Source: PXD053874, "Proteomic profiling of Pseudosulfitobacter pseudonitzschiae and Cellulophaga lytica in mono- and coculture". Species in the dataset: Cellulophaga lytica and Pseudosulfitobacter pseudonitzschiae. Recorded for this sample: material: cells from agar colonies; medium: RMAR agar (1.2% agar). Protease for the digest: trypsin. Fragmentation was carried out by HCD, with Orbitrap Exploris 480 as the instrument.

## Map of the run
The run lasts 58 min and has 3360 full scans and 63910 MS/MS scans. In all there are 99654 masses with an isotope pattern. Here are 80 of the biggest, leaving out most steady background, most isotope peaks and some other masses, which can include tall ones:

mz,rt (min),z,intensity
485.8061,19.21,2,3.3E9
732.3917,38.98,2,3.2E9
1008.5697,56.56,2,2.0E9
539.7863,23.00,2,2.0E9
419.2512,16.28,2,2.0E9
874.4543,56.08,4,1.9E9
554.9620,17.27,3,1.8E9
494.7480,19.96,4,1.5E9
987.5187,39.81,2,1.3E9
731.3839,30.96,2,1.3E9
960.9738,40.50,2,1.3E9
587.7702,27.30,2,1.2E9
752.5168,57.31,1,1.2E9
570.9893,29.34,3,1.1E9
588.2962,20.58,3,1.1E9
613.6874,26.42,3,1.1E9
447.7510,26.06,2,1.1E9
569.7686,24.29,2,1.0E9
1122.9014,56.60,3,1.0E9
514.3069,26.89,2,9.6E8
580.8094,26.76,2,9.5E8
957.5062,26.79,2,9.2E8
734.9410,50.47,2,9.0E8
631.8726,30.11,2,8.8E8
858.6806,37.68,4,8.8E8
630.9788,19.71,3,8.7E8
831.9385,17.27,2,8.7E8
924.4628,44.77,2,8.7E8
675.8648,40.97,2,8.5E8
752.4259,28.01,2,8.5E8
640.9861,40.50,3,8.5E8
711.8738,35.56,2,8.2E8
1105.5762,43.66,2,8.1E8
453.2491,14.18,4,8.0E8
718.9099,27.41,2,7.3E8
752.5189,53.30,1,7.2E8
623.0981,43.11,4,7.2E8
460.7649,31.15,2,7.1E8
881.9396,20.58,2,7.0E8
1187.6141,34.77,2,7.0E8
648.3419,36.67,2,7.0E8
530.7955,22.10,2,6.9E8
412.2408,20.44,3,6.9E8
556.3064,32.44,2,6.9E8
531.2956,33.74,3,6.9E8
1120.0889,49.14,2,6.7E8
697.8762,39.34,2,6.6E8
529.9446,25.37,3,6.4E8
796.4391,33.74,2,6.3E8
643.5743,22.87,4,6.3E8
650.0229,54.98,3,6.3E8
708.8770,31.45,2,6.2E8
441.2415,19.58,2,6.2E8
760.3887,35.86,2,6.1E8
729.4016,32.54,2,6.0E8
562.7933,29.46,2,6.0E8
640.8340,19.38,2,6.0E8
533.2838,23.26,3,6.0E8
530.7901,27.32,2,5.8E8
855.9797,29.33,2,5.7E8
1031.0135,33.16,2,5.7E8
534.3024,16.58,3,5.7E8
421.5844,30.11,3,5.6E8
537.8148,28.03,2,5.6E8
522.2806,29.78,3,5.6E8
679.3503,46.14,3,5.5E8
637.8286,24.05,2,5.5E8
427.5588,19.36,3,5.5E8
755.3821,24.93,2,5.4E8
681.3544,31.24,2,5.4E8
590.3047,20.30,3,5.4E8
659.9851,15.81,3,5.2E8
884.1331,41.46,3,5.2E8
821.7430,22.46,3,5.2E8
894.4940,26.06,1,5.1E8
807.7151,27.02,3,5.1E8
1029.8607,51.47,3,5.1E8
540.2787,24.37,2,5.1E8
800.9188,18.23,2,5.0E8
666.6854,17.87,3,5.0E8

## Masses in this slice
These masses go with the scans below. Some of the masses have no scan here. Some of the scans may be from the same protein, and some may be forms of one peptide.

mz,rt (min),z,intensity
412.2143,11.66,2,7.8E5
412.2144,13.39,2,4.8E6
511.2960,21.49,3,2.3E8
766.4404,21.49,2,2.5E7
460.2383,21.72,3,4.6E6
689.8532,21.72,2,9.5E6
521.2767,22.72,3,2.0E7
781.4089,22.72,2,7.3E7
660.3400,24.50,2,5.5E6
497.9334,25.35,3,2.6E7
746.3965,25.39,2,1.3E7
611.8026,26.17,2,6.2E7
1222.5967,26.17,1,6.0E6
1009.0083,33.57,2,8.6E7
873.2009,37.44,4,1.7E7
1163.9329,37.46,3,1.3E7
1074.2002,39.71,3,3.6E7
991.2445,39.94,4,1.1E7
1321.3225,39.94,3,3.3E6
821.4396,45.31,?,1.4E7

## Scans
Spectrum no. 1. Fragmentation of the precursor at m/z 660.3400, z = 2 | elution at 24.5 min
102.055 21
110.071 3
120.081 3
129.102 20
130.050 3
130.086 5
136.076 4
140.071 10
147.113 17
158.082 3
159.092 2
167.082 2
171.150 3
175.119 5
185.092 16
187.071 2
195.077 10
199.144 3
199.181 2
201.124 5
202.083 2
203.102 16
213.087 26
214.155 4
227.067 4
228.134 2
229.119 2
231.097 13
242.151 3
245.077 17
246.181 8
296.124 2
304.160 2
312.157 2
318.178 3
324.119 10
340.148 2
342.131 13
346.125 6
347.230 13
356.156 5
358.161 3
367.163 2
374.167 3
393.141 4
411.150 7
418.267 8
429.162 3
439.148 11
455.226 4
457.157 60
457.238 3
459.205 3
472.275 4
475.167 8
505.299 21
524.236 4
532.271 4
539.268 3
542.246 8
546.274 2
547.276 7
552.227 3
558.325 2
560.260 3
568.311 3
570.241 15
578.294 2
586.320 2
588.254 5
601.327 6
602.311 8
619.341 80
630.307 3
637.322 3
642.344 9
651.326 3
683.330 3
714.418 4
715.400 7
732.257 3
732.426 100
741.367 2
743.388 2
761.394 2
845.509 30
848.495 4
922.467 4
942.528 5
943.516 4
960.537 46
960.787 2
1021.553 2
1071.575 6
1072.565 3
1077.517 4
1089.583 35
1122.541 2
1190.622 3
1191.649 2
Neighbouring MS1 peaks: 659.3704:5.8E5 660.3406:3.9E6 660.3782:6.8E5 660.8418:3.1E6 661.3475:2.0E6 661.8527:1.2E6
Interpreted peaks:
m/z 147.11: y(1) +K
m/z 246.18: y(2) +V
m/z 347.23: y(3) +T
m/z 418.27: y(4) +A
m/z 505.30: y(5) +S
m/z 619.34: y(6) +N
m/z 732.43: y(7) +L
m/z 845.51: y(8) +L
m/z 960.54: y(9) +D
m/z 1089.58: y(10) +E
m/z 1190.62: y(11) +T
m/z 231.10: b(2) +ET
m/z 475.17: b(4) +ED
m/z 588.25: b(5) +L
m/z 129.10: y(1)-H2O
m/z 130.09: y(1)-NH3
m/z 601.33: y(6)-H2O
m/z 602.31: y(6)-NH3
m/z 714.42: y(7)-H2O
m/z 715.40: y(7)-NH3
m/z 942.53: y(9)-H2O
m/z 943.52: y(9)-NH3
m/z 1071.58: y(10)-H2O
m/z 213.09: b(2)-H2O
m/z 342.13: b(3)-H2O
m/z 457.16: b(4)-H2O
m/z 570.24: b(5)-H2O
m/z 683.33: b(6)-H2O
m/z 102.06: a(1)
m/z 203.10: a(2)
m/z 560.26: a(5)
m/z 201.12: int TV
m/z 202.08: int NS
m/z 227.07: int ED-H2O
m/z 228.13: int LN
m/z 229.12: int DL
m/z 245.08: int ED
m/z 340.15: int EDL-H2O
m/z 346.13: int TED
m/z 358.16: int EDL
m/z 374.17: int NSAT
Proposed sequence: ETEDLLNSATVK [99%]
Source protein: OmpA/MotB domain protein (Celly_2774, F0RB14)

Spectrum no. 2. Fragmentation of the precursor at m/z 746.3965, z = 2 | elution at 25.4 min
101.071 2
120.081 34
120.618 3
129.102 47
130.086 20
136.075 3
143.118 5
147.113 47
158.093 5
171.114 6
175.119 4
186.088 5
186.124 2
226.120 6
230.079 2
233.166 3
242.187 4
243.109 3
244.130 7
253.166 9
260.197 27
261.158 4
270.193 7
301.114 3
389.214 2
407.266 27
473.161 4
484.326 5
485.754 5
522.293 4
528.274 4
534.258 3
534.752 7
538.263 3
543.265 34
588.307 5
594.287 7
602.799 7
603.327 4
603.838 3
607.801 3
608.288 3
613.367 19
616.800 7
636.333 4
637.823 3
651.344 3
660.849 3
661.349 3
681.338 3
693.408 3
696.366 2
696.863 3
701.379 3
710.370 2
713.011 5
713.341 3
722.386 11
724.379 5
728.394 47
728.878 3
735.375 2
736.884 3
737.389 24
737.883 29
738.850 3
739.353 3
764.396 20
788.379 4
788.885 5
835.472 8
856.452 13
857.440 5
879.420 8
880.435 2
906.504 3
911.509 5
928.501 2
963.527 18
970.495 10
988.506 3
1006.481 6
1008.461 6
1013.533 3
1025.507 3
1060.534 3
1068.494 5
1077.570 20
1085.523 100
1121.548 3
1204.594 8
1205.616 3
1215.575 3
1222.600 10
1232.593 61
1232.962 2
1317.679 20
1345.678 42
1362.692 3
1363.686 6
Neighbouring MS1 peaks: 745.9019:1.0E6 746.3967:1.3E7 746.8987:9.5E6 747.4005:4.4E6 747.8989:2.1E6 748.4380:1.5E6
Interpreted peaks:
m/z 147.11: y(1) +K
m/z 260.20: y(2) +L
m/z 407.27: y(3) +F
m/z 522.29: y(4) +D
m/z 636.33: y(5) +N
m/z 764.40: y(6) +Q
m/z 879.42: y(7) +D
m/z 1008.46: y(8) +E
m/z 1121.55: y(9) +L
m/z 1222.60: y(10) +T
m/z 270.19: b(2) +LR
m/z 484.33: b(4) +TL
m/z 613.37: b(5) +E
m/z 728.39: b(6) +D
m/z 856.45: b(7) +Q
m/z 970.50: b(8) +N
m/z 485.75: b(8)++
m/z 1085.52: b(9) +D
m/z 543.27: b(9)++
m/z 1232.59: b(10) +F
m/z 616.80: b(10)++
m/z 1345.68: b(11) +L
m/z 129.10: y(1)-H2O
m/z 130.09: y(1)-NH3
m/z 242.19: y(2)-H2O
m/z 1204.59: y(10)-H2O
m/z 602.80: y(10)-H2O++
m/z 681.34: y(11)-NH3++
m/z 253.17: b(2)-NH3
m/z 1068.49: b(9)-NH3
m/z 534.26: b(9)-H2O++
m/z 534.75: b(9)-NH3++
m/z 1215.58: b(10)-NH3
m/z 608.29: b(10)-NH3++
m/z 1317.68: a(11)
m/z 737.39: parent-H2O++
m/z 737.88: parent-NH3++
m/z 230.08: int ND
m/z 233.17: int FL-CO
m/z 243.11: int QN
m/z 261.16: int FL
m/z 473.16: int DQND
m/z 101.07: imm. Q
m/z 120.08: imm. F
Proposed sequence: LRTLEDQNDFLK [99%]
Source protein: OmpA/MotB domain protein (Celly_2774, F0RB14)
Probable co-eluting peptide: VADKNGAIALEFSR (2+, m/z 745.90): b(2) 171.11, y(1) 175.12, y(4) 538.26, y(5) 651.34, y(6) 722.39, y(7) 835.47, y(8) 906.50, y(9) 963.53, y(10) 1077.57

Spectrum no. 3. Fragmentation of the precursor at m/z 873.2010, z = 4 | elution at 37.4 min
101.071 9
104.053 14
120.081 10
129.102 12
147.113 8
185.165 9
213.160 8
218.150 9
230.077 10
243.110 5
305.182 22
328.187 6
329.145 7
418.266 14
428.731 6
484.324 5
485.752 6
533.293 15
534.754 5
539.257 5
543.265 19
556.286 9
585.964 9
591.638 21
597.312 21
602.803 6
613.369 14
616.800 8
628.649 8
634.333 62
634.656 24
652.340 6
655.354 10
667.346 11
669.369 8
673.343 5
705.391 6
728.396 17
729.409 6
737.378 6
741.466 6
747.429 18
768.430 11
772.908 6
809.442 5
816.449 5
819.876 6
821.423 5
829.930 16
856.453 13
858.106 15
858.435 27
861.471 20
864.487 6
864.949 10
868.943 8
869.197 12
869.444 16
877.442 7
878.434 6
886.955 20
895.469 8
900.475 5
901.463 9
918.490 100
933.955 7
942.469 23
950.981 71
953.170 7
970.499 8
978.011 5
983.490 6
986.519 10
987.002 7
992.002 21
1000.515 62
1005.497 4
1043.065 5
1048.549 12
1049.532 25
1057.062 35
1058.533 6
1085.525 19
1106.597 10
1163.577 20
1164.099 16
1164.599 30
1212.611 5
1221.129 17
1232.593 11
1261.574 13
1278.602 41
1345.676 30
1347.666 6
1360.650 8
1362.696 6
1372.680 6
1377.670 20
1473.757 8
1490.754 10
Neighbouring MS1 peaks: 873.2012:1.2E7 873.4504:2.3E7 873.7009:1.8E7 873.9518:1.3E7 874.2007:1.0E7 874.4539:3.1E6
Compared with scan 2, this peptide measures about 1998.00 Da heavier. Recurring here: that scan's b(8), b(8)++, b(9), b(9)++, b(10), b(10)++, b(11) and y(1).
Interpreted peaks:
m/z 147.11: y(1) +K
m/z 218.15: y(2) +A
m/z 305.18: y(3) +S
m/z 418.27: y(4) +L
m/z 533.29: y(5) +D
m/z 747.43: y(7) +LT
m/z 861.47: y(8) +N
m/z 918.49: y(9) +G
m/z 1049.53: y(10) +M
m/z 1163.58: y(11) +N
m/z 1278.60: y(12) +D
m/z 1377.67: y(13) +V
m/z 1490.75: y(14) +L
m/z 484.32: b(4)
m/z 613.37: b(5) +E
m/z 728.40: b(6) +D
m/z 856.45: b(7) +Q
m/z 428.73: b(7)++
m/z 970.50: b(8) +N
m/z 485.75: b(8)++
m/z 1085.53: b(9) +D
m/z 543.27: b(9)++
m/z 1232.59: b(10) +F
m/z 616.80: b(10)++
m/z 1345.68: b(11) +L
m/z 673.34: b(11)++
m/z 772.91: b(13)++ +KA
m/z 829.93: b(14)++ +N
m/z 886.96: b(15)++ +N
m/z 591.64: b(15)+++
m/z 950.98: b(16)++ +Q
m/z 1000.52: b(17)++ +V
m/z 667.35: b(17)+++
m/z 1057.06: b(18)++ +L
m/z 1106.60: b(19)++ +V
m/z 1164.10: b(20)++ +D
m/z 1221.13: b(21)++ +N
m/z 858.11: b(22)+++ +M
m/z 129.10: y(1)-H2O
m/z 729.41: y(7)-H2O
m/z 900.48: y(9)-H2O
m/z 901.46: y(9)-NH3
m/z 1261.57: y(12)-NH3
m/z 1360.65: y(13)-NH3
m/z 1372.68: y(25)-H2O++
m/z 534.75: b(9)-NH3++
m/z 821.42: b(14)-NH3++
m/z 878.43: b(15)-NH3++
m/z 942.47: b(16)-NH3++
m/z 992.00: b(17)-NH3++
m/z 1048.55: b(18)-NH3++
m/z 1212.61: b(21)-NH3++
m/z 868.94: parent-NH3++++
m/z 185.17: int VL-CO
m/z 213.16: int VL
m/z 230.08: int ND
m/z 243.11: int QN
m/z 328.19: int LVD
m/z 329.15: int VDN
m/z 101.07: imm. Q
m/z 104.05: imm. M
m/z 120.08: imm. F
m/z 858.44: b(22)+++ isotope
m/z 869.20: parent-NH3++++ isotope
m/z 869.44: parent-NH3++++ 2nd isotope
m/z 1164.60: b(20)++ isotope
Proposed sequence: LRTLEDQNDFLKANNQVLVDNMGNLTDLSAK [99%]
Source protein: OmpA/MotB domain protein (Celly_2774, F0RB14)

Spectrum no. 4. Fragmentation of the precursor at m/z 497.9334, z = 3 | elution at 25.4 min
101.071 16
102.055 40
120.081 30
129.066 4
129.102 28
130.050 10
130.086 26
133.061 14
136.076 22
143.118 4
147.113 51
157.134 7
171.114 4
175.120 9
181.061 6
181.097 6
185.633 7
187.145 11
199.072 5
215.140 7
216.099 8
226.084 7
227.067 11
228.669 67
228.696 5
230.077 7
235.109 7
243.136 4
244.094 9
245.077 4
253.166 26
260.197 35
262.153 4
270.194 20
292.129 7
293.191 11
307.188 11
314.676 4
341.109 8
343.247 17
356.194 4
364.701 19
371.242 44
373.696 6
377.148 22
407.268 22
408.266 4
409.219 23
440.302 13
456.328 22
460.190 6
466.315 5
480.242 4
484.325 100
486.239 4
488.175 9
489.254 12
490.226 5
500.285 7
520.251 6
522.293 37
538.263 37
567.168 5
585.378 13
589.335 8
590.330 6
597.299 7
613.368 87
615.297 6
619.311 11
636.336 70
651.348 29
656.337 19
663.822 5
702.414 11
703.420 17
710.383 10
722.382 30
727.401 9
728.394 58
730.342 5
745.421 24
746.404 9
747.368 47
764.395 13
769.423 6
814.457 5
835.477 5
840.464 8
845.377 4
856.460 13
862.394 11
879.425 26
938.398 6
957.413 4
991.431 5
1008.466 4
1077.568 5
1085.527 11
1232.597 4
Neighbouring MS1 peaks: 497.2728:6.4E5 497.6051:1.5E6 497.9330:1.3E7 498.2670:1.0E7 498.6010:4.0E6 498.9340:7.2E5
The same neutral mass as scan 2, in a different charge state and at about the same time. The peaks in common include that scan's y(1), y(2), y(3), y(4), y(5), y(6), y(7) and y(8).
Interpreted peaks:
m/z 147.11: y(1) +K
m/z 260.20: y(2) +L
m/z 407.27: y(3) +F
m/z 522.29: y(4) +D
m/z 636.34: y(5) +N
m/z 764.40: y(6) +Q
m/z 879.43: y(7) +D
m/z 1008.47: y(8) +E
m/z 270.19: b(2) +LR
m/z 371.24: b(3) +T
m/z 484.33: b(4) +L
m/z 613.37: b(5) +E
m/z 307.19: b(5)++
m/z 728.39: b(6) +D
m/z 364.70: b(6)++
m/z 856.46: b(7) +Q
m/z 1085.53: b(9) +ND
m/z 1232.60: b(10) +F
m/z 129.10: y(1)-H2O
m/z 130.09: y(1)-NH3
m/z 619.31: y(5)-NH3
m/z 747.37: y(6)-NH3
m/z 373.70: y(6)-H2O++
m/z 862.39: y(7)-NH3
m/z 991.43: y(8)-NH3
m/z 253.17: b(2)-NH3
m/z 466.32: b(4)-H2O
m/z 710.38: b(6)-H2O
m/z 343.25: a(3)
m/z 456.33: a(4)
m/z 585.38: a(5)
m/z 187.15: int TL-CO
m/z 215.14: int TL
m/z 216.10: int DQ-CO
m/z 227.07: int ED-H2O
m/z 230.08: int ND
m/z 243.14: int LE
m/z 244.09: int DQ
m/z 245.08: int ED
m/z 377.15: int NDF
m/z 500.29: int RTLE
m/z 101.07: imm. Q
m/z 102.06: imm. E
m/z 120.08: imm. F
Proposed sequence: LRTLEDQNDFLK [99%]
Source protein: OmpA/MotB domain protein (Celly_2774, F0RB14)
Probable co-eluting peptide: VADKNGAIALEFSR (3+, m/z 497.61): b(2) 171.11, y(1) 175.12, y(2) 262.15, y(3) 409.22, y(4) 538.26, y(5) 651.35, b(7) 656.34, y(6) 722.38, b(8) 769.42, b(9) 840.46, y(10) 1077.57

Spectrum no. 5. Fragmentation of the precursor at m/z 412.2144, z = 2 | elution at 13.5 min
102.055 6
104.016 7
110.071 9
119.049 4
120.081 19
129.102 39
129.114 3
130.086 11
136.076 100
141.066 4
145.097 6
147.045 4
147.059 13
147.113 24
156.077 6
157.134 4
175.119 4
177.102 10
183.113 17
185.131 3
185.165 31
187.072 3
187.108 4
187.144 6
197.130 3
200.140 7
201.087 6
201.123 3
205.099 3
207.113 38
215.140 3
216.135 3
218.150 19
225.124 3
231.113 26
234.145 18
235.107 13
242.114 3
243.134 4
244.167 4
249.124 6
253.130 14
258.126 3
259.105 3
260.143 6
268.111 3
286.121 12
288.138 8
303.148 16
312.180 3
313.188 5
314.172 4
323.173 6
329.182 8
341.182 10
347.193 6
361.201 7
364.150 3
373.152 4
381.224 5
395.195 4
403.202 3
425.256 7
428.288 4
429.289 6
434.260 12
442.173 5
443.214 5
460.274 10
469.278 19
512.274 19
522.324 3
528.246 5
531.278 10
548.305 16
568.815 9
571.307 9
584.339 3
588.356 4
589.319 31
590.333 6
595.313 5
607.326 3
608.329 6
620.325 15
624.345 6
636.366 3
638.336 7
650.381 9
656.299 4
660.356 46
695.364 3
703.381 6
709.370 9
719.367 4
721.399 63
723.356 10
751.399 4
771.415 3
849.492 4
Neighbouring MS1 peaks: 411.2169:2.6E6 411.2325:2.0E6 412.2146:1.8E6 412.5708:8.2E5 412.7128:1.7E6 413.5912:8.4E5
Interpreted peaks:
m/z 147.11: y(1) +K
m/z 218.15: y(2) +A
m/z 347.19: y(3) +E
m/z 460.27: y(4) +L
m/z 589.32: y(5) +E
m/z 660.36: y(6) +A
m/z 235.11: b(2) +YA
m/z 364.15: b(3) +E
m/z 129.10: y(1)-H2O
m/z 130.09: y(1)-NH3
m/z 200.14: y(2)-H2O
m/z 201.12: y(2)-NH3
m/z 329.18: y(3)-H2O
m/z 571.31: y(5)-H2O
m/z 207.11: a(2)
m/z 314.17: int AEL
m/z 443.21: int AELE
m/z 102.06: imm. E
m/z 136.08: imm. Y
Proposed sequence: YAELEAK [99%]
Source protein: OmpA/MotB domain protein (Celly_2774, F0RB14)

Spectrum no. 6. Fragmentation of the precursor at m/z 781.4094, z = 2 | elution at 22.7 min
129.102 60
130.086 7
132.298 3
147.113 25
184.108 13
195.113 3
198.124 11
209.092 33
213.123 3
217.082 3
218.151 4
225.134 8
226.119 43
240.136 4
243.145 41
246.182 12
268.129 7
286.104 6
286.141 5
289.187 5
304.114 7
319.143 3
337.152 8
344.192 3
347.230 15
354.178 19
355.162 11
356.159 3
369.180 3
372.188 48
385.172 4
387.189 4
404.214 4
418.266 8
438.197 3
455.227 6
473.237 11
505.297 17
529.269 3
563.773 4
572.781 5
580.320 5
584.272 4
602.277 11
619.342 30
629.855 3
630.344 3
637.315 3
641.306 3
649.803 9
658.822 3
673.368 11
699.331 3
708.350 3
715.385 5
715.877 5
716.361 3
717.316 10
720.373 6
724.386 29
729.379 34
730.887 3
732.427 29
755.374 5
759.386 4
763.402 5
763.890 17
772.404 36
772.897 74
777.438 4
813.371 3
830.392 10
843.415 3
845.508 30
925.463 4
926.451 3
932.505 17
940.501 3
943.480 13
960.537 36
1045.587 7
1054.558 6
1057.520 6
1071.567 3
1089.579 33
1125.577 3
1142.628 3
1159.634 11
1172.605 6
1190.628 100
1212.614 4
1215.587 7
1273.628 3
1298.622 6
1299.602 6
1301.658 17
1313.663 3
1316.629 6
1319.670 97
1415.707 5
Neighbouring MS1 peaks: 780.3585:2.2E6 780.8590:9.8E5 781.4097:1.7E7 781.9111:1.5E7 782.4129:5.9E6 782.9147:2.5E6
Relative to scan 1, this peptide measures about 242.14 Da heavier. Shared peaks include scan 1's y(4), y(5), y(6), y(7), y(8), y(9), y(10) and y(11). Moved by the same mass: scan 1's b(2) to 473.24 (b(4) here), b(5) to 830.39 (b(7) here).
Interpreted peaks:
m/z 147.11: y(1) +K
m/z 246.18: y(2) +V
m/z 347.23: y(3) +T
m/z 418.27: y(4) +A
m/z 505.30: y(5) +S
m/z 619.34: y(6) +N
m/z 732.43: y(7) +L
m/z 845.51: y(8) +L
m/z 960.54: y(9) +D
m/z 1089.58: y(10) +E
m/z 1190.63: y(11) +T
m/z 1319.67: y(12) +E
m/z 724.39: y(13)++ +K
m/z 243.15: b(2) +NK
m/z 372.19: b(3) +E
m/z 473.24: b(4) +T
m/z 602.28: b(5) +E
m/z 830.39: b(7) +DL
m/z 943.48: b(8) +L
m/z 1057.52: b(9) +N
m/z 572.78: b(10)++ +S
m/z 1215.59: b(11) +A
m/z 1316.63: b(12) +T
m/z 658.82: b(12)++
m/z 1415.71: b(13) +V
m/z 708.35: b(13)++
m/z 129.10: y(1)-H2O
m/z 130.09: y(1)-NH3
m/z 1071.57: y(10)-H2O
m/z 1172.61: y(11)-H2O
m/z 1301.66: y(12)-H2O
m/z 715.88: y(13)-NH3++
m/z 225.13: b(2)-H2O
m/z 226.12: b(2)-NH3
m/z 354.18: b(3)-H2O
m/z 355.16: b(3)-NH3
m/z 455.23: b(4)-H2O
m/z 584.27: b(5)-H2O
m/z 813.37: b(7)-NH3
m/z 925.46: b(8)-H2O
m/z 926.45: b(8)-NH3
m/z 563.77: b(10)-H2O++
m/z 1298.62: b(12)-H2O
m/z 1299.60: b(12)-NH3
m/z 344.19: a(3)
m/z 772.40: parent-H2O++
m/z 772.90: parent-NH3++
Proposed sequence: NKETEDLLNSATVK [99%]
Source protein: OmpA/MotB domain protein (Celly_2774, F0RB14)

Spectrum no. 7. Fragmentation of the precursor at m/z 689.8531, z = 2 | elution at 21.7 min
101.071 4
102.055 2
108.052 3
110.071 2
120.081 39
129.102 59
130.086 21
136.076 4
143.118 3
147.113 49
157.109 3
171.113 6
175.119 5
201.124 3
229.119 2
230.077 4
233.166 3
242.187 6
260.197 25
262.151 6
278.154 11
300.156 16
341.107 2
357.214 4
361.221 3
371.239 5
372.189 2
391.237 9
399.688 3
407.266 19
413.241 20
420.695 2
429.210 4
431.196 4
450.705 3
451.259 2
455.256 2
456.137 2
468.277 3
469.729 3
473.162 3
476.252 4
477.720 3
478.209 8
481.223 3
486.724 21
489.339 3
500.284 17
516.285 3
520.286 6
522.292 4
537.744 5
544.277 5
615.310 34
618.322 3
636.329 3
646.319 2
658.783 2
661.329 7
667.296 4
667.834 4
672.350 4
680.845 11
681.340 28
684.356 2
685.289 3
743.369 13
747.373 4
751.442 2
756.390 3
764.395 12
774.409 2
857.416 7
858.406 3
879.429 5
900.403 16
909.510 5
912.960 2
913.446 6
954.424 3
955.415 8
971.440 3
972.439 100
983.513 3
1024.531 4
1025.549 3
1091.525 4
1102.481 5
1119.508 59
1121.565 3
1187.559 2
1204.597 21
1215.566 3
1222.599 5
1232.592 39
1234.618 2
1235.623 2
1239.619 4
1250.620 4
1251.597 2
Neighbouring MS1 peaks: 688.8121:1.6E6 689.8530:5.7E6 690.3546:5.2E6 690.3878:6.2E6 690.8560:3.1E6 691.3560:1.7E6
Compared with scan 4, this peptide measures about 113.09 Da lighter. The peaks in common include scan 4's y(1), y(2), y(3), y(4), y(6) and y(7). Moved by the same mass: scan 4's b(4) to 371.24 (b(3) here), b(5) to 500.28 (b(4) here), b(6) to 615.31 (b(5) here), b(7) to 743.37 (b(6) here), b(9) to 972.44 (b(8) here).
Interpreted peaks:
m/z 147.11: y(1) +K
m/z 260.20: y(2) +L
m/z 407.27: y(3) +F
m/z 522.29: y(4) +D
m/z 764.40: y(6) +QN
m/z 879.43: y(7) +D
m/z 1222.60: y(10) +TLE
m/z 371.24: b(3) +RTL
m/z 500.28: b(4) +E
m/z 615.31: b(5) +D
m/z 743.37: b(6) +Q
m/z 372.19: b(6)++
m/z 857.42: b(7) +N
m/z 429.21: b(7)++
m/z 972.44: b(8) +D
m/z 486.72: b(8)++
m/z 1119.51: b(9) +F
m/z 1232.59: b(10) +L
m/z 129.10: y(1)-H2O
m/z 130.09: y(1)-NH3
m/z 242.19: y(2)-H2O
m/z 618.32: y(5)-H2O
m/z 747.37: y(6)-NH3
m/z 1204.60: y(10)-H2O
m/z 420.70: b(7)-NH3++
m/z 954.42: b(8)-H2O
m/z 955.42: b(8)-NH3
m/z 477.72: b(8)-H2O++
m/z 478.21: b(8)-NH3++
m/z 1102.48: b(9)-NH3
m/z 1215.57: b(10)-NH3
m/z 680.85: parent-H2O++
m/z 681.34: parent-NH3++
m/z 230.08: int ND
m/z 473.16: int DQND
m/z 101.07: imm. Q
m/z 102.06: imm. E
m/z 120.08: imm. F
Proposed sequence: RTLEDQNDFLK [99%]
Source protein: OmpA/MotB domain protein (Celly_2774, F0RB14)

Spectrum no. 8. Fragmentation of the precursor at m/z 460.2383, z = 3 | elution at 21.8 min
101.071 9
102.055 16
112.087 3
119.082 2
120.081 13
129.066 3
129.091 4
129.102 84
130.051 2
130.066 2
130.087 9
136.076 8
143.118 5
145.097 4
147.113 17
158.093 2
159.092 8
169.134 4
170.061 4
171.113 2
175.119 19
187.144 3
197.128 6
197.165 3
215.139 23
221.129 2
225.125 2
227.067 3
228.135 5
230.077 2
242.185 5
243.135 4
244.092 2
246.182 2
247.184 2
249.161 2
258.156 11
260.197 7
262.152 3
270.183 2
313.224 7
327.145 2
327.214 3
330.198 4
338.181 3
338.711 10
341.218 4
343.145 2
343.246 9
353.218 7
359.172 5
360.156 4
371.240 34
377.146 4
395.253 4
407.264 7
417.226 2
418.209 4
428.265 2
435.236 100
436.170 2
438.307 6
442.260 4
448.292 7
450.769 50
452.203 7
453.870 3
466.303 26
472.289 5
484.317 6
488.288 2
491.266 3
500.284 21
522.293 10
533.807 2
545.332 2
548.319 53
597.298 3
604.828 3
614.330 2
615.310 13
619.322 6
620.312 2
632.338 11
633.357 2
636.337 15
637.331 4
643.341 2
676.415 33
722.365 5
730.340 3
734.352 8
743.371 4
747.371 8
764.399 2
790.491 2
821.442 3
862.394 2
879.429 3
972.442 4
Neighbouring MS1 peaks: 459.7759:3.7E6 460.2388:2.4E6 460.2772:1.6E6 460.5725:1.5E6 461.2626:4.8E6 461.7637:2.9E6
Same neutral mass as scan 7, at another charge and at about the same time. Shared peaks include scan 7's b(6), b(8), y(1), y(2), y(3), y(4), y(6) and y(7).
Interpreted peaks:
m/z 147.11: y(1) +K
m/z 260.20: y(2) +L
m/z 407.26: y(3) +F
m/z 522.29: y(4) +D
m/z 636.34: y(5) +N
m/z 764.40: y(6) +Q
m/z 879.43: y(7) +D
m/z 258.16: b(2) +RT
m/z 371.24: b(3) +L
m/z 500.28: b(4) +E
m/z 615.31: b(5) +D
m/z 743.37: b(6) +Q
m/z 972.44: b(8) +ND
m/z 129.10: y(1)-H2O
m/z 130.09: y(1)-NH3
m/z 242.19: y(2)-H2O
m/z 747.37: y(6)-NH3
m/z 862.39: y(7)-NH3
m/z 597.30: b(5)-H2O
m/z 343.25: a(3)
m/z 472.29: a(4)
m/z 377.15: int NDF
m/z 101.07: imm. Q
m/z 102.06: imm. E
m/z 112.09: imm. R-NH3
m/z 120.08: imm. F
Proposed sequence: RTLEDQNDFLK [99%]
Source protein: OmpA/MotB domain protein (Celly_2774, F0RB14)

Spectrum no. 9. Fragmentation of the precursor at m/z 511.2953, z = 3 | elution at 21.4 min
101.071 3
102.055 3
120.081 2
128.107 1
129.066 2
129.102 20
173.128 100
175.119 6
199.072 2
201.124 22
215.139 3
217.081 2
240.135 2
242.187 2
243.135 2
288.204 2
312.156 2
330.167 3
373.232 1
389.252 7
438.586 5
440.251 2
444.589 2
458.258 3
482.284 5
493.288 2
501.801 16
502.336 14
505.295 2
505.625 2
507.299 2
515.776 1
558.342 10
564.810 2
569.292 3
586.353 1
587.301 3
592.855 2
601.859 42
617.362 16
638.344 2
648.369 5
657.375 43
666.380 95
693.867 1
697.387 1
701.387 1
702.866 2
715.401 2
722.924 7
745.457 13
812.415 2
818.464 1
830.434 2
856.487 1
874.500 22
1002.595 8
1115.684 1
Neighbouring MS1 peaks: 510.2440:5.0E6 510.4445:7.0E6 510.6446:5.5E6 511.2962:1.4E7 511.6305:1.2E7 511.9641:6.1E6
Interpreted peaks:
m/z 175.12: y(1) +R
m/z 288.20: y(2) +I
m/z 389.25: y(3) +T
m/z 502.34: y(4) +L
m/z 617.36: y(5) +D
m/z 745.46: y(6) +K
m/z 373.23: y(6)++
m/z 874.50: y(7) +E
m/z 1002.60: y(8) +K
m/z 501.80: y(8)++
m/z 1115.68: y(9) +L
m/z 558.34: y(9)++
m/z 601.86: y(10)++ +S
m/z 666.38: y(11)++ +E
m/z 444.59: y(11)+++
m/z 722.92: y(12)++ +L
m/z 482.28: y(12)+++
m/z 201.12: b(2) +SL
m/z 330.17: b(3) +E
m/z 458.26: b(8)++
m/z 515.78: b(9)++ +D
m/z 856.49: y(7)-H2O
m/z 493.29: y(8)-NH3++
m/z 592.86: y(10)-H2O++
m/z 657.38: y(11)-H2O++
m/z 312.16: b(3)-H2O
m/z 173.13: a(2)
m/z 505.30: parent-H2O+++
m/z 505.63: parent-NH3+++
m/z 199.07: int ES-H2O
m/z 215.14: int LT
m/z 217.08: int ES
m/z 242.19: int LK
m/z 243.14: int LE
m/z 102.06: imm. E
Proposed sequence: SLESLKEKDLTIR [99%]
Source protein: OmpA/MotB domain protein (Celly_2774, F0RB14)

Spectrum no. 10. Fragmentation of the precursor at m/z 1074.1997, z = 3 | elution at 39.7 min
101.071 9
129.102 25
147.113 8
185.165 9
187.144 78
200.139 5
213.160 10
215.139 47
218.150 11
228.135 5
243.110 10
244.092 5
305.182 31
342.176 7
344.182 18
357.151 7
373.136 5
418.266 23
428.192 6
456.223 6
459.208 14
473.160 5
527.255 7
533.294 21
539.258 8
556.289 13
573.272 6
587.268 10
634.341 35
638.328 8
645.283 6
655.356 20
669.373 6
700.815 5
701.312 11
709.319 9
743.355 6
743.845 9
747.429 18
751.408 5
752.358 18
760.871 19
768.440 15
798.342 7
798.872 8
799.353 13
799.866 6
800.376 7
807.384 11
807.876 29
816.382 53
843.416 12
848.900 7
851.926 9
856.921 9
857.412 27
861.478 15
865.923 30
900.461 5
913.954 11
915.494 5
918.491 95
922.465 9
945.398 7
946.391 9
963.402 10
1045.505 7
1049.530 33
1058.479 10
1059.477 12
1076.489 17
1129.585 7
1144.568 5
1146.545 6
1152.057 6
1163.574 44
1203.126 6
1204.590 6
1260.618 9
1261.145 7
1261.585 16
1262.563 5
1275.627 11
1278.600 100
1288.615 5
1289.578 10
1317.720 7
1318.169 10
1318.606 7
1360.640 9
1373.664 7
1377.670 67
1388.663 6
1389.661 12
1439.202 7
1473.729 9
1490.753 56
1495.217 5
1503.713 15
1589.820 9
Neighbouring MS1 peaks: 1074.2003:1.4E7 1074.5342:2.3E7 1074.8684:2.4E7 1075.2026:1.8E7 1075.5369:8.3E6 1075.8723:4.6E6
Against scan 3, this peptide measures about 269.20 Da lighter. Recurring here: scan 3's y(5), y(7), y(9), y(10), y(11), y(12), y(13) and y(14). Moved by the same mass: that scan's b(6) to 459.21 (b(4) here), b(7) to 587.27 (b(5) here), b(8) to 701.31 (b(6) here), b(10) to 963.40 (b(8) here), b(11) to 1076.49 (b(9) here).
Interpreted peaks:
m/z 147.11: y(1) +K
m/z 218.15: y(2) +A
m/z 305.18: y(3) +S
m/z 418.27: y(4) +L
m/z 533.29: y(5) +D
m/z 634.34: y(6) +T
m/z 747.43: y(7) +L
m/z 918.49: y(9) +GN
m/z 1049.53: y(10) +M
m/z 1163.57: y(11) +N
m/z 1278.60: y(12) +D
m/z 1377.67: y(13) +V
m/z 1490.75: y(14) +L
m/z 1589.82: y(15) +V
m/z 1129.59: y(21)++
m/z 1203.13: y(22)++ +F
m/z 1439.20: y(26)++
m/z 215.14: b(2) +TL
m/z 344.18: b(3) +E
m/z 459.21: b(4) +D
m/z 587.27: b(5) +Q
m/z 701.31: b(6) +N
m/z 963.40: b(8) +DF
m/z 1076.49: b(9) +L
m/z 1204.59: b(10) +K
m/z 1275.63: b(11) +A
m/z 1389.66: b(12) +N
m/z 1503.71: b(13) +N
m/z 752.36: b(13)++
m/z 816.38: b(14)++ +Q
m/z 865.92: b(15)++ +V
m/z 922.47: b(16)++ +L
m/z 1152.06: b(20)++
m/z 129.10: y(1)-H2O
m/z 200.14: y(2)-H2O
m/z 1146.55: y(11)-NH3
m/z 1261.59: y(12)-NH3
m/z 1360.64: y(13)-NH3
m/z 1473.73: y(14)-NH3
m/z 1495.22: y(27)-NH3++
m/z 945.40: b(8)-H2O
m/z 1058.48: b(9)-H2O
m/z 743.36: b(13)-H2O++
m/z 743.85: b(13)-NH3++
m/z 807.38: b(14)-H2O++
m/z 807.88: b(14)-NH3++
m/z 856.92: b(15)-H2O++
m/z 857.41: b(15)-NH3++
m/z 913.95: b(16)-NH3++
m/z 187.14: a(2)
m/z 185.17: int VL-CO
m/z 213.16: int VL
m/z 228.14: int QV
m/z 243.11: int QN
m/z 244.09: int DQ
m/z 342.18: int NQV
m/z 357.15: int NNQ
m/z 373.14: int EDQ
m/z 428.19: int ANNQ
m/z 456.22: int NNQV
m/z 473.16: int DQND
m/z 101.07: imm. Q
m/z 1059.48: b(9)-H2O isotope
Proposed sequence: TLEDQNDFLKANNQVLVDNMGNLTDLSAK [99%]
Source protein: OmpA/MotB domain protein (Celly_2774, F0RB14)

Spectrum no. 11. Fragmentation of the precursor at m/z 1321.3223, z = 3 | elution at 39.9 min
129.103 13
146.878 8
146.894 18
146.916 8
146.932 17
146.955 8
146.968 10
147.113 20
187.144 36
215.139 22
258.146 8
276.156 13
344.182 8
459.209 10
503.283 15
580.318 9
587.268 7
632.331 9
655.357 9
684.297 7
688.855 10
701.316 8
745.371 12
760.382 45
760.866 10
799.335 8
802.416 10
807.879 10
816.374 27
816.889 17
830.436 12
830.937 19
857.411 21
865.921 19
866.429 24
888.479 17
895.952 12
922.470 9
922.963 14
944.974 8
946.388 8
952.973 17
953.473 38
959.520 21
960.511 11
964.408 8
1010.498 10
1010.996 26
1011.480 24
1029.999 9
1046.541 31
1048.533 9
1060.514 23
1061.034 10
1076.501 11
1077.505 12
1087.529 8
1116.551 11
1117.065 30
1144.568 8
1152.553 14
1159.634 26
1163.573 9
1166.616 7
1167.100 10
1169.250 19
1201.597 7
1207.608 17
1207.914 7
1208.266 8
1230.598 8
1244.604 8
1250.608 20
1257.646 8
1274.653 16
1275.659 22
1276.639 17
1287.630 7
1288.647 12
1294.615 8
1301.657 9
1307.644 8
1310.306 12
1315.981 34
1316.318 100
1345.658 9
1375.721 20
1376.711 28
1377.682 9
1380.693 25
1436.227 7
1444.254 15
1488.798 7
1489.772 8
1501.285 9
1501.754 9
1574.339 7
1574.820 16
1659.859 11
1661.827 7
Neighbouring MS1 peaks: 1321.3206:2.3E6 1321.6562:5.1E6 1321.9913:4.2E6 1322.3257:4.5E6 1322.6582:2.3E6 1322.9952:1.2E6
Compared with scan 10, the neutral mass is about 741.37 Da heavier. The peaks in common include that scan's b(4), b(5), b(6), b(9), b(14)++, b(15)++, b(16)++ and y(1). Shifted by that mass: that scan's y(2) to 959.52 (y(9) here), y(3) to 1046.54 (y(10) here), y(4) to 1159.63 (y(11) here), y(5) to 1274.65 (y(12) here), y(6) to 1375.72 (y(13) here).
Interpreted peaks:
m/z 147.11: y(1) +K
m/z 276.16: y(2) +E
m/z 503.28: y(4) +NL
m/z 632.33: y(5) +E
m/z 760.38: y(7) +GA
m/z 888.48: y(8) +K
m/z 959.52: y(9) +A
m/z 1046.54: y(10) +S
m/z 1159.63: y(11) +L
m/z 580.32: y(11)++
m/z 1274.65: y(12) +D
m/z 1375.72: y(13) +T
m/z 1488.80: y(14) +L
m/z 1659.86: y(16) +GN
m/z 830.44: y(16)++
m/z 895.95: y(17)++ +M
m/z 952.97: y(18)++ +N
m/z 1010.50: y(19)++ +D
m/z 1116.55: y(21)++ +LV
m/z 215.14: b(2) +TL
m/z 344.18: b(3) +E
m/z 459.21: b(4) +D
m/z 587.27: b(5) +Q
m/z 701.32: b(6) +N
m/z 1076.50: b(9) +DFL
m/z 816.37: b(14)++
m/z 865.92: b(15)++ +V
m/z 922.47: b(16)++ +L
m/z 129.10: y(1)-H2O
m/z 258.15: y(2)-H2O
m/z 1257.65: y(12)-NH3
m/z 684.30: b(6)-NH3
m/z 946.39: b(8)-NH3
m/z 807.88: b(14)-NH3++
m/z 857.41: b(15)-NH3++
m/z 187.14: a(2)
m/z 830.94: y(16)++ isotope
m/z 866.43: b(15)++ isotope
m/z 1077.51: b(9) isotope
m/z 1275.66: y(12) isotope
Proposed sequence: TLEDQNDFLKANNQVLVDNMGNLTDLSAKGAENLEK [99%]
Source protein: OmpA/MotB domain protein (Celly_2774, F0RB14)

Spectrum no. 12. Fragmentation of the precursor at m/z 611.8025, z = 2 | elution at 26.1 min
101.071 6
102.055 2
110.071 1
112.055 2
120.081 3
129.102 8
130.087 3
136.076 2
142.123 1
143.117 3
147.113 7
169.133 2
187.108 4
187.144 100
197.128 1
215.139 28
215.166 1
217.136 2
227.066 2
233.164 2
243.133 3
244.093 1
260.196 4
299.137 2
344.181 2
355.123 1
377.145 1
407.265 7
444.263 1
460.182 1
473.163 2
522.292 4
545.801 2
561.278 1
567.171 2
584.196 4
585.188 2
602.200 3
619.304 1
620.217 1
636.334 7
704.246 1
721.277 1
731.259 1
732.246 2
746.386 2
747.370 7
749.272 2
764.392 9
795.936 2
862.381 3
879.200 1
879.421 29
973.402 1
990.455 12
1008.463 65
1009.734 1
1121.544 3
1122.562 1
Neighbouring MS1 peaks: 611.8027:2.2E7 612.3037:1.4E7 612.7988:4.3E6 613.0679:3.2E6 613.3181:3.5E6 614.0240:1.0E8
Compared with scan 7, the neutral mass is about 156.10 Da lighter. Shared peaks include that scan's y(1), y(2), y(3), y(4), y(6) and y(7). Shifted by that mass: scan 7's b(3) to 215.14 (b(2) here), b(4) to 344.18 (b(3) here).
Interpreted peaks:
m/z 147.11: y(1) +K
m/z 260.20: y(2) +L
m/z 407.27: y(3) +F
m/z 522.29: y(4) +D
m/z 636.33: y(5) +N
m/z 764.39: y(6) +Q
m/z 879.42: y(7) +D
m/z 1008.46: y(8) +E
m/z 1121.54: y(9) +L
m/z 561.28: y(9)++
m/z 215.14: b(2) +TL
m/z 344.18: b(3) +E
m/z 129.10: y(1)-H2O
m/z 130.09: y(1)-NH3
m/z 619.30: y(5)-NH3
m/z 746.39: y(6)-H2O
m/z 747.37: y(6)-NH3
m/z 990.46: y(8)-H2O
m/z 197.13: b(2)-H2O
m/z 187.14: a(2)
m/z 243.13: int LE
m/z 244.09: int DQ
m/z 377.15: int NDF
m/z 473.16: int DQND
m/z 101.07: imm. Q
m/z 102.06: imm. E
m/z 120.08: imm. F
Proposed sequence: TLEDQNDFLK [99%]
Source protein: OmpA/MotB domain protein (Celly_2774, F0RB14)

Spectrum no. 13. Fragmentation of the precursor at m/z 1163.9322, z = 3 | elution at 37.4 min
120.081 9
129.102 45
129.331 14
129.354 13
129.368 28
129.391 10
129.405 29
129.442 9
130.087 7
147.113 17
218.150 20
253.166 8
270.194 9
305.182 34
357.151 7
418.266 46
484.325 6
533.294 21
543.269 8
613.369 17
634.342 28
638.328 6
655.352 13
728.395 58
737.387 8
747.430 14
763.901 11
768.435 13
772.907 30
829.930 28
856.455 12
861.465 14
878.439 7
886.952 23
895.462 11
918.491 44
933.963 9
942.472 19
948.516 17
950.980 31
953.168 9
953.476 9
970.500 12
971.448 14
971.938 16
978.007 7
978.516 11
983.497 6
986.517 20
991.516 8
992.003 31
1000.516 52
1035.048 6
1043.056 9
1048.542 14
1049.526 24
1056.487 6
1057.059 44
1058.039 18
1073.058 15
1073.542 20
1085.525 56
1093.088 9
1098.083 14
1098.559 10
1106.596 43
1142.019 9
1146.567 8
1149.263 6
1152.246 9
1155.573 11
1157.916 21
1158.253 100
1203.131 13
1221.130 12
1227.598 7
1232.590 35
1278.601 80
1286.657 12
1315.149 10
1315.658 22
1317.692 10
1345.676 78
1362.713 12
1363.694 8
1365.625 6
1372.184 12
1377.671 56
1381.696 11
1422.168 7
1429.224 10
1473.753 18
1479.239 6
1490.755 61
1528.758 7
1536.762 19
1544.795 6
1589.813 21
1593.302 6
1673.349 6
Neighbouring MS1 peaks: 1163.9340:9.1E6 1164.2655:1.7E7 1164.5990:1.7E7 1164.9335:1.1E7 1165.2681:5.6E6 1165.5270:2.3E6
Same neutral mass as scan 3, in a different charge state and at about the same time. The peaks in common include scan 3's y(5), y(7), y(8), y(9), y(10), y(12), y(13) and y(14).
Interpreted peaks:
m/z 147.11: y(1) +K
m/z 218.15: y(2) +A
m/z 305.18: y(3) +S
m/z 418.27: y(4) +L
m/z 533.29: y(5) +D
m/z 634.34: y(6) +T
m/z 747.43: y(7) +L
m/z 861.47: y(8) +N
m/z 918.49: y(9) +G
m/z 1049.53: y(10) +M
m/z 1278.60: y(12) +DN
m/z 1377.67: y(13) +V
m/z 1490.76: y(14) +L
m/z 1589.81: y(15) +V
m/z 1073.06: y(20)++
m/z 1203.13: y(22)++ +FL
m/z 1381.70: y(25)++ +QND
m/z 270.19: b(2) +LR
m/z 484.33: b(4) +TL
m/z 613.37: b(5) +E
m/z 728.40: b(6) +D
m/z 856.46: b(7) +Q
m/z 970.50: b(8) +N
m/z 1085.53: b(9) +D
m/z 543.27: b(9)++
m/z 1232.59: b(10) +F
m/z 1345.68: b(11) +L
m/z 737.39: b(12)++ +K
m/z 1544.80: b(13) +A
m/z 772.91: b(13)++
m/z 829.93: b(14)++ +N
m/z 886.95: b(15)++ +N
m/z 950.98: b(16)++ +Q
m/z 1000.52: b(17)++ +V
m/z 1057.06: b(18)++ +L
m/z 1106.60: b(19)++ +V
m/z 1221.13: b(21)++ +DN
m/z 1286.66: b(22)++ +M
m/z 1315.15: b(23)++ +G
m/z 1372.18: b(24)++ +N
m/z 1479.24: b(26)++ +LT
m/z 1536.76: b(27)++ +D
m/z 1593.30: b(28)++ +L
m/z 129.10: y(1)-H2O
m/z 130.09: y(1)-NH3
m/z 253.17: b(2)-NH3
m/z 953.48: b(8)-NH3
m/z 763.90: b(13)-H2O++
m/z 878.44: b(15)-NH3++
m/z 942.47: b(16)-NH3++
m/z 991.52: b(17)-H2O++
m/z 992.00: b(17)-NH3++
m/z 1048.54: b(18)-NH3++
m/z 1098.08: b(19)-NH3++
m/z 1157.92: parent-H2O+++
m/z 1158.25: parent-NH3+++
m/z 357.15: int NNQ
m/z 120.08: imm. F
m/z 1315.66: b(23)++ isotope
Proposed sequence: LRTLEDQNDFLKANNQVLVDNMGNLTDLSAK [99%]
Source protein: OmpA/MotB domain protein (Celly_2774, F0RB14)

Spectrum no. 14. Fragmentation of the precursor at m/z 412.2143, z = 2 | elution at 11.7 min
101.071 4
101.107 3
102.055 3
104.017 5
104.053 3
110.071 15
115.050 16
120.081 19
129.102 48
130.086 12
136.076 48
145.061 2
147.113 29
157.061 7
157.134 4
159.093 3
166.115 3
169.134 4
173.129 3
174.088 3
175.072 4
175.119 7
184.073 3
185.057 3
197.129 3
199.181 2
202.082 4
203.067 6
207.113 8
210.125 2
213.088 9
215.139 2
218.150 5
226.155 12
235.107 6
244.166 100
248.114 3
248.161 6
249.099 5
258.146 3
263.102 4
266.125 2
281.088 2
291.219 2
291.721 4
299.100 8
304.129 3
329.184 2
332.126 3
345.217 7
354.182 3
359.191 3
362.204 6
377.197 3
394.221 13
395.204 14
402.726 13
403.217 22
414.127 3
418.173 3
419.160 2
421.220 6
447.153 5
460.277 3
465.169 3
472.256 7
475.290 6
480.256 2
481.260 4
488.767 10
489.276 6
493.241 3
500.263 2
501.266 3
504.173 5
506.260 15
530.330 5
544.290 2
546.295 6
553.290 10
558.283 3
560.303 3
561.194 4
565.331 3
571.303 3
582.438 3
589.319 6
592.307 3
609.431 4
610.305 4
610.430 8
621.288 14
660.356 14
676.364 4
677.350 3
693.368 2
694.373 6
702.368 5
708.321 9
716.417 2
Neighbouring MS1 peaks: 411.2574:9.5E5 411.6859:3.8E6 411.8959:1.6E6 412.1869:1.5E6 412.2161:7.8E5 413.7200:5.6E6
The same precursor as scan 5, but 2 min earlier. The peaks in common include scan 5's b(2), y(1), y(2), y(4), y(5) and y(6).
Interpreted peaks:
m/z 147.11: y(1) +K
m/z 218.15: y(2) +A
m/z 460.28: y(4) +LE
m/z 589.32: y(5) +E
m/z 660.36: y(6) +A
m/z 235.11: b(2) +YA
m/z 129.10: y(1)-H2O
m/z 130.09: y(1)-NH3
m/z 329.18: y(3)-H2O
m/z 571.30: y(5)-H2O
m/z 207.11: a(2)
m/z 101.11: imm. K
m/z 102.06: imm. E
m/z 136.08: imm. Y
Proposed sequence: YAELEAK [95%]
Source protein: OmpA/MotB domain protein (Celly_2774, F0RB14)
Probable co-eluting peptide: GGSDFDPK (2+, m/z 411.69): b(2) 115.05, b(3) 202.08, y(2) 244.17, y(3) 359.19, y(4) 506.26, y(5) 621.29, y(6) 708.32

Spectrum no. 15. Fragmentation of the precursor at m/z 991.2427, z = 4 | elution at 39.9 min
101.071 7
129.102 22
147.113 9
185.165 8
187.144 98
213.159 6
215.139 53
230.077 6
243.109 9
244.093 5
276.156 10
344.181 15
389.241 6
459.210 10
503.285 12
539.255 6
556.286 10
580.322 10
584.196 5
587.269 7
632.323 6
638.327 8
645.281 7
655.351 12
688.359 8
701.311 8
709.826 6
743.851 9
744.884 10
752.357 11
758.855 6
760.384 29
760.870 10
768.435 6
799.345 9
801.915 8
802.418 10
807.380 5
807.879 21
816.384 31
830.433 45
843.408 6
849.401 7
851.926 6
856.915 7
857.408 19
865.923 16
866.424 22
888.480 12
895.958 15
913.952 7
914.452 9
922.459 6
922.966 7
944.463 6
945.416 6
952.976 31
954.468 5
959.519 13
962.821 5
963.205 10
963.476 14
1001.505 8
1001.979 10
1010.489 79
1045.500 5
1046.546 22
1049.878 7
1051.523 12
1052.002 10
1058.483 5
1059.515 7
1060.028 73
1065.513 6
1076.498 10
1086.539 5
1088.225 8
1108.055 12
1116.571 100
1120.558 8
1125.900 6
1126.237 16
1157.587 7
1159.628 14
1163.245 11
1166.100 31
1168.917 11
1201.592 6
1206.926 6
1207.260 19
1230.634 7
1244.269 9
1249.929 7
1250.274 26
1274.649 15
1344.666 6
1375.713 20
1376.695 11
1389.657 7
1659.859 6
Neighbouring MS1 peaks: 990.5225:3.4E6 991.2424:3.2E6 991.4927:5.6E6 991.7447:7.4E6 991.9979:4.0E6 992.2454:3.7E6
Same neutral mass as scan 11, in a different charge state and at about the same time. Recurring here: that scan's y(12), y(13), y(16), y(16)++, y(17)++, y(18)++, y(19)++ and y(21)++.
Interpreted peaks:
m/z 147.11: y(1) +K
m/z 276.16: y(2) +E
m/z 389.24: y(3) +L
m/z 503.29: y(4) +N
m/z 632.32: y(5) +E
m/z 760.38: y(7) +GA
m/z 888.48: y(8) +K
m/z 959.52: y(9) +A
m/z 1046.55: y(10) +S
m/z 1159.63: y(11) +L
m/z 580.32: y(11)++
m/z 1274.65: y(12) +D
m/z 1375.71: y(13) +T
m/z 688.36: y(13)++
m/z 801.92: y(15)++ +NL
m/z 1659.86: y(16) +G
m/z 830.43: y(16)++
m/z 895.96: y(17)++ +M
m/z 952.98: y(18)++ +N
m/z 1010.49: y(19)++ +D
m/z 1060.03: y(20)++ +V
m/z 1116.57: y(21)++ +L
m/z 1166.10: y(22)++ +V
m/z 962.82: y(27)+++
m/z 1125.90: y(31)+++
m/z 1206.93: y(33)+++ +DQ
m/z 1249.93: y(34)+++ +E
m/z 215.14: b(2) +TL
m/z 344.18: b(3) +E
m/z 459.21: b(4) +D
m/z 587.27: b(5) +Q
m/z 701.31: b(6) +N
m/z 1076.50: b(9) +DFL
m/z 1389.66: b(12) +KAN
m/z 752.36: b(13)++ +N
m/z 816.38: b(14)++ +Q
m/z 865.92: b(15)++ +V
m/z 922.46: b(16)++ +L
m/z 1086.54: b(19)++ +VDN
m/z 1344.67: b(24)++
m/z 129.10: y(1)-H2O
m/z 944.46: y(18)-NH3++
m/z 1001.98: y(19)-NH3++
m/z 1051.52: y(20)-NH3++
m/z 1108.06: y(21)-NH3++
m/z 1157.59: y(22)-NH3++
m/z 1058.48: b(9)-H2O
m/z 743.85: b(13)-NH3++
m/z 807.38: b(14)-H2O++
m/z 807.88: b(14)-NH3++
m/z 856.92: b(15)-H2O++
m/z 857.41: b(15)-NH3++
m/z 913.95: b(16)-NH3++
m/z 963.48: b(17)-NH3++
m/z 187.14: a(2)
m/z 185.17: int VL-CO
m/z 213.16: int VL
m/z 230.08: int ND
m/z 243.11: int QN
m/z 244.09: int DQ
m/z 101.07: imm. Q
m/z 802.42: y(15)++ isotope
m/z 866.42: b(15)++ isotope
m/z 914.45: b(16)-NH3++ isotope
m/z 922.97: b(16)++ isotope
m/z 1126.24: y(31)+++ isotope
m/z 1207.26: y(33)+++ isotope
Proposed sequence: TLEDQNDFLKANNQVLVDNMGNLTDLSAKGAENLEK [99%]
Source protein: OmpA/MotB domain protein (Celly_2774, F0RB14)

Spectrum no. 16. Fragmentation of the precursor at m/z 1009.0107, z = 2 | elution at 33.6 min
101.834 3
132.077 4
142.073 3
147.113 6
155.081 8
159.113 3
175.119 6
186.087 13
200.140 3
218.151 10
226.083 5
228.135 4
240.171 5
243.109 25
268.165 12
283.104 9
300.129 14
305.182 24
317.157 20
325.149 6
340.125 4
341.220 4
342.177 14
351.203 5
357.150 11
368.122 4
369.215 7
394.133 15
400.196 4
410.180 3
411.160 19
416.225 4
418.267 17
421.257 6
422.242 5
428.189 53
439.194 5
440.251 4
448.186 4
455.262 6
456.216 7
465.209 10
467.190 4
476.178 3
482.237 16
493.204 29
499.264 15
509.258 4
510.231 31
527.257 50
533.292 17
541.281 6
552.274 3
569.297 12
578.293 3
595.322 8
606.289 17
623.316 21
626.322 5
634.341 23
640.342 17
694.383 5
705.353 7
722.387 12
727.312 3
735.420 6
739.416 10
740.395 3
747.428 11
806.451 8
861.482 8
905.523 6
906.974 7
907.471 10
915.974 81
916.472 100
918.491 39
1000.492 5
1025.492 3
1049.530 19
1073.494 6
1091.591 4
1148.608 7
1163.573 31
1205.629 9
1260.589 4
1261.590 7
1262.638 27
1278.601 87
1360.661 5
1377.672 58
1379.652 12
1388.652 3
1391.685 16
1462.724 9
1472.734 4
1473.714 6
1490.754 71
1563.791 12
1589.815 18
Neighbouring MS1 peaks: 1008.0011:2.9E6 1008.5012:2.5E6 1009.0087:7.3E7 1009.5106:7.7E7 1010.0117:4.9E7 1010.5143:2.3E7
Compared with scan 10, the neutral mass is about 1203.57 Da lighter. Shared peaks include scan 10's y(7), y(9), y(10), y(11), y(12), y(13), y(14) and y(15). Shifted by that mass: that scan's b(12) to 186.09 (b(2) here).
Interpreted peaks:
m/z 147.11: y(1) +K
m/z 218.15: y(2) +A
m/z 305.18: y(3) +S
m/z 418.27: y(4) +L
m/z 533.29: y(5) +D
m/z 634.34: y(6) +T
m/z 747.43: y(7) +L
m/z 918.49: y(9) +GN
m/z 1049.53: y(10) +M
m/z 1163.57: y(11) +N
m/z 1278.60: y(12) +D
m/z 1377.67: y(13) +V
m/z 1490.75: y(14) +L
m/z 1589.82: y(15) +V
m/z 916.47: y(17)++ +NQ
m/z 186.09: b(2) +AN
m/z 300.13: b(3) +N
m/z 428.19: b(4) +Q
m/z 527.26: b(5) +V
m/z 640.34: b(6) +L
m/z 739.42: b(7) +V
m/z 200.14: y(2)-H2O
m/z 1260.59: y(12)-H2O
m/z 1472.73: y(14)-H2O
m/z 1473.71: y(14)-NH3
m/z 283.10: b(3)-NH3
m/z 410.18: b(4)-H2O
m/z 411.16: b(4)-NH3
m/z 510.23: b(5)-NH3
m/z 623.32: b(6)-NH3
m/z 722.39: b(7)-NH3
m/z 400.20: a(4)
m/z 499.26: a(5)
m/z 1000.49: parent-NH3++
m/z 228.14: int QV
m/z 243.11: int NQ
m/z 341.22: int QVL
m/z 342.18: int NQV
m/z 357.15: int NNQ
m/z 455.26: int NQVL
Proposed sequence: ANNQVLVDNMGNLTDLSAK [99%]
Source protein: OmpA/MotB domain protein (Celly_2774, F0RB14)
Probable co-eluting peptide: SVPGITAEGGGGEVASNIFVR (2+, m/z 1009.02): y(1) 175.12, y(3) 421.26, y(6) 735.42, y(7) 806.45, y(8) 905.52, y(10) 1091.59, y(11) 1148.61, y(12) 1205.63, y(14) 1391.69, y(15) 1462.72

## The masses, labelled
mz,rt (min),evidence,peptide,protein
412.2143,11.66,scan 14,YAELEAK,OmpA/MotB domain protein (F0RB14)
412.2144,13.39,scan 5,YAELEAK,OmpA/MotB domain protein (F0RB14)
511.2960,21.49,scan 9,SLESLKEKDLTIR,OmpA/MotB domain protein (F0RB14)
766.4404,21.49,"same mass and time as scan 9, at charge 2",SLESLKEKDLTIR,OmpA/MotB domain protein (F0RB14)
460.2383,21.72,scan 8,RTLEDQNDFLK,OmpA/MotB domain protein (F0RB14)
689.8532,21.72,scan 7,RTLEDQNDFLK,OmpA/MotB domain protein (F0RB14)
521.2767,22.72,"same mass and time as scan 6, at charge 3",NKETEDLLNSATVK,OmpA/MotB domain protein (F0RB14)
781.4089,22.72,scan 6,NKETEDLLNSATVK,OmpA/MotB domain protein (F0RB14)
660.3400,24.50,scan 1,ETEDLLNSATVK,OmpA/MotB domain protein (F0RB14)
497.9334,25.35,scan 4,LRTLEDQNDFLK,OmpA/MotB domain protein (F0RB14)
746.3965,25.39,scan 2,LRTLEDQNDFLK,OmpA/MotB domain protein (F0RB14)
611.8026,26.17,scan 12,TLEDQNDFLK,OmpA/MotB domain protein (F0RB14)
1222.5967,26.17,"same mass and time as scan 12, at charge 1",TLEDQNDFLK,OmpA/MotB domain protein (F0RB14)
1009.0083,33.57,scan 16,ANNQVLVDNMGNLTDLSAK,OmpA/MotB domain protein (F0RB14)
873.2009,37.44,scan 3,LRTLEDQNDFLKANNQVLVDNMGNLTDLSAK,OmpA/MotB domain protein (F0RB14)
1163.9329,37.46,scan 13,LRTLEDQNDFLKANNQVLVDNMGNLTDLSAK,OmpA/MotB domain protein (F0RB14)
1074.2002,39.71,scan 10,TLEDQNDFLKANNQVLVDNMGNLTDLSAK,OmpA/MotB domain protein (F0RB14)
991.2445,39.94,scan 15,TLEDQNDFLKANNQVLVDNMGNLTDLSAKGAENLEK,OmpA/MotB domain protein (F0RB14)
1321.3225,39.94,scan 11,TLEDQNDFLKANNQVLVDNMGNLTDLSAKGAENLEK,OmpA/MotB domain protein (F0RB14)
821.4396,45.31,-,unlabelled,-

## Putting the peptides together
- Scans 1, 2, 3, 4, 5, 6, 7, 8, 9, 10, 11, 12, 13, 14, 15 and 16: 11 peptides of OmpA/MotB domain protein (Celly_2774, F0RB14). These scans cover residues 26-46 and 61-111 of its 285 residues.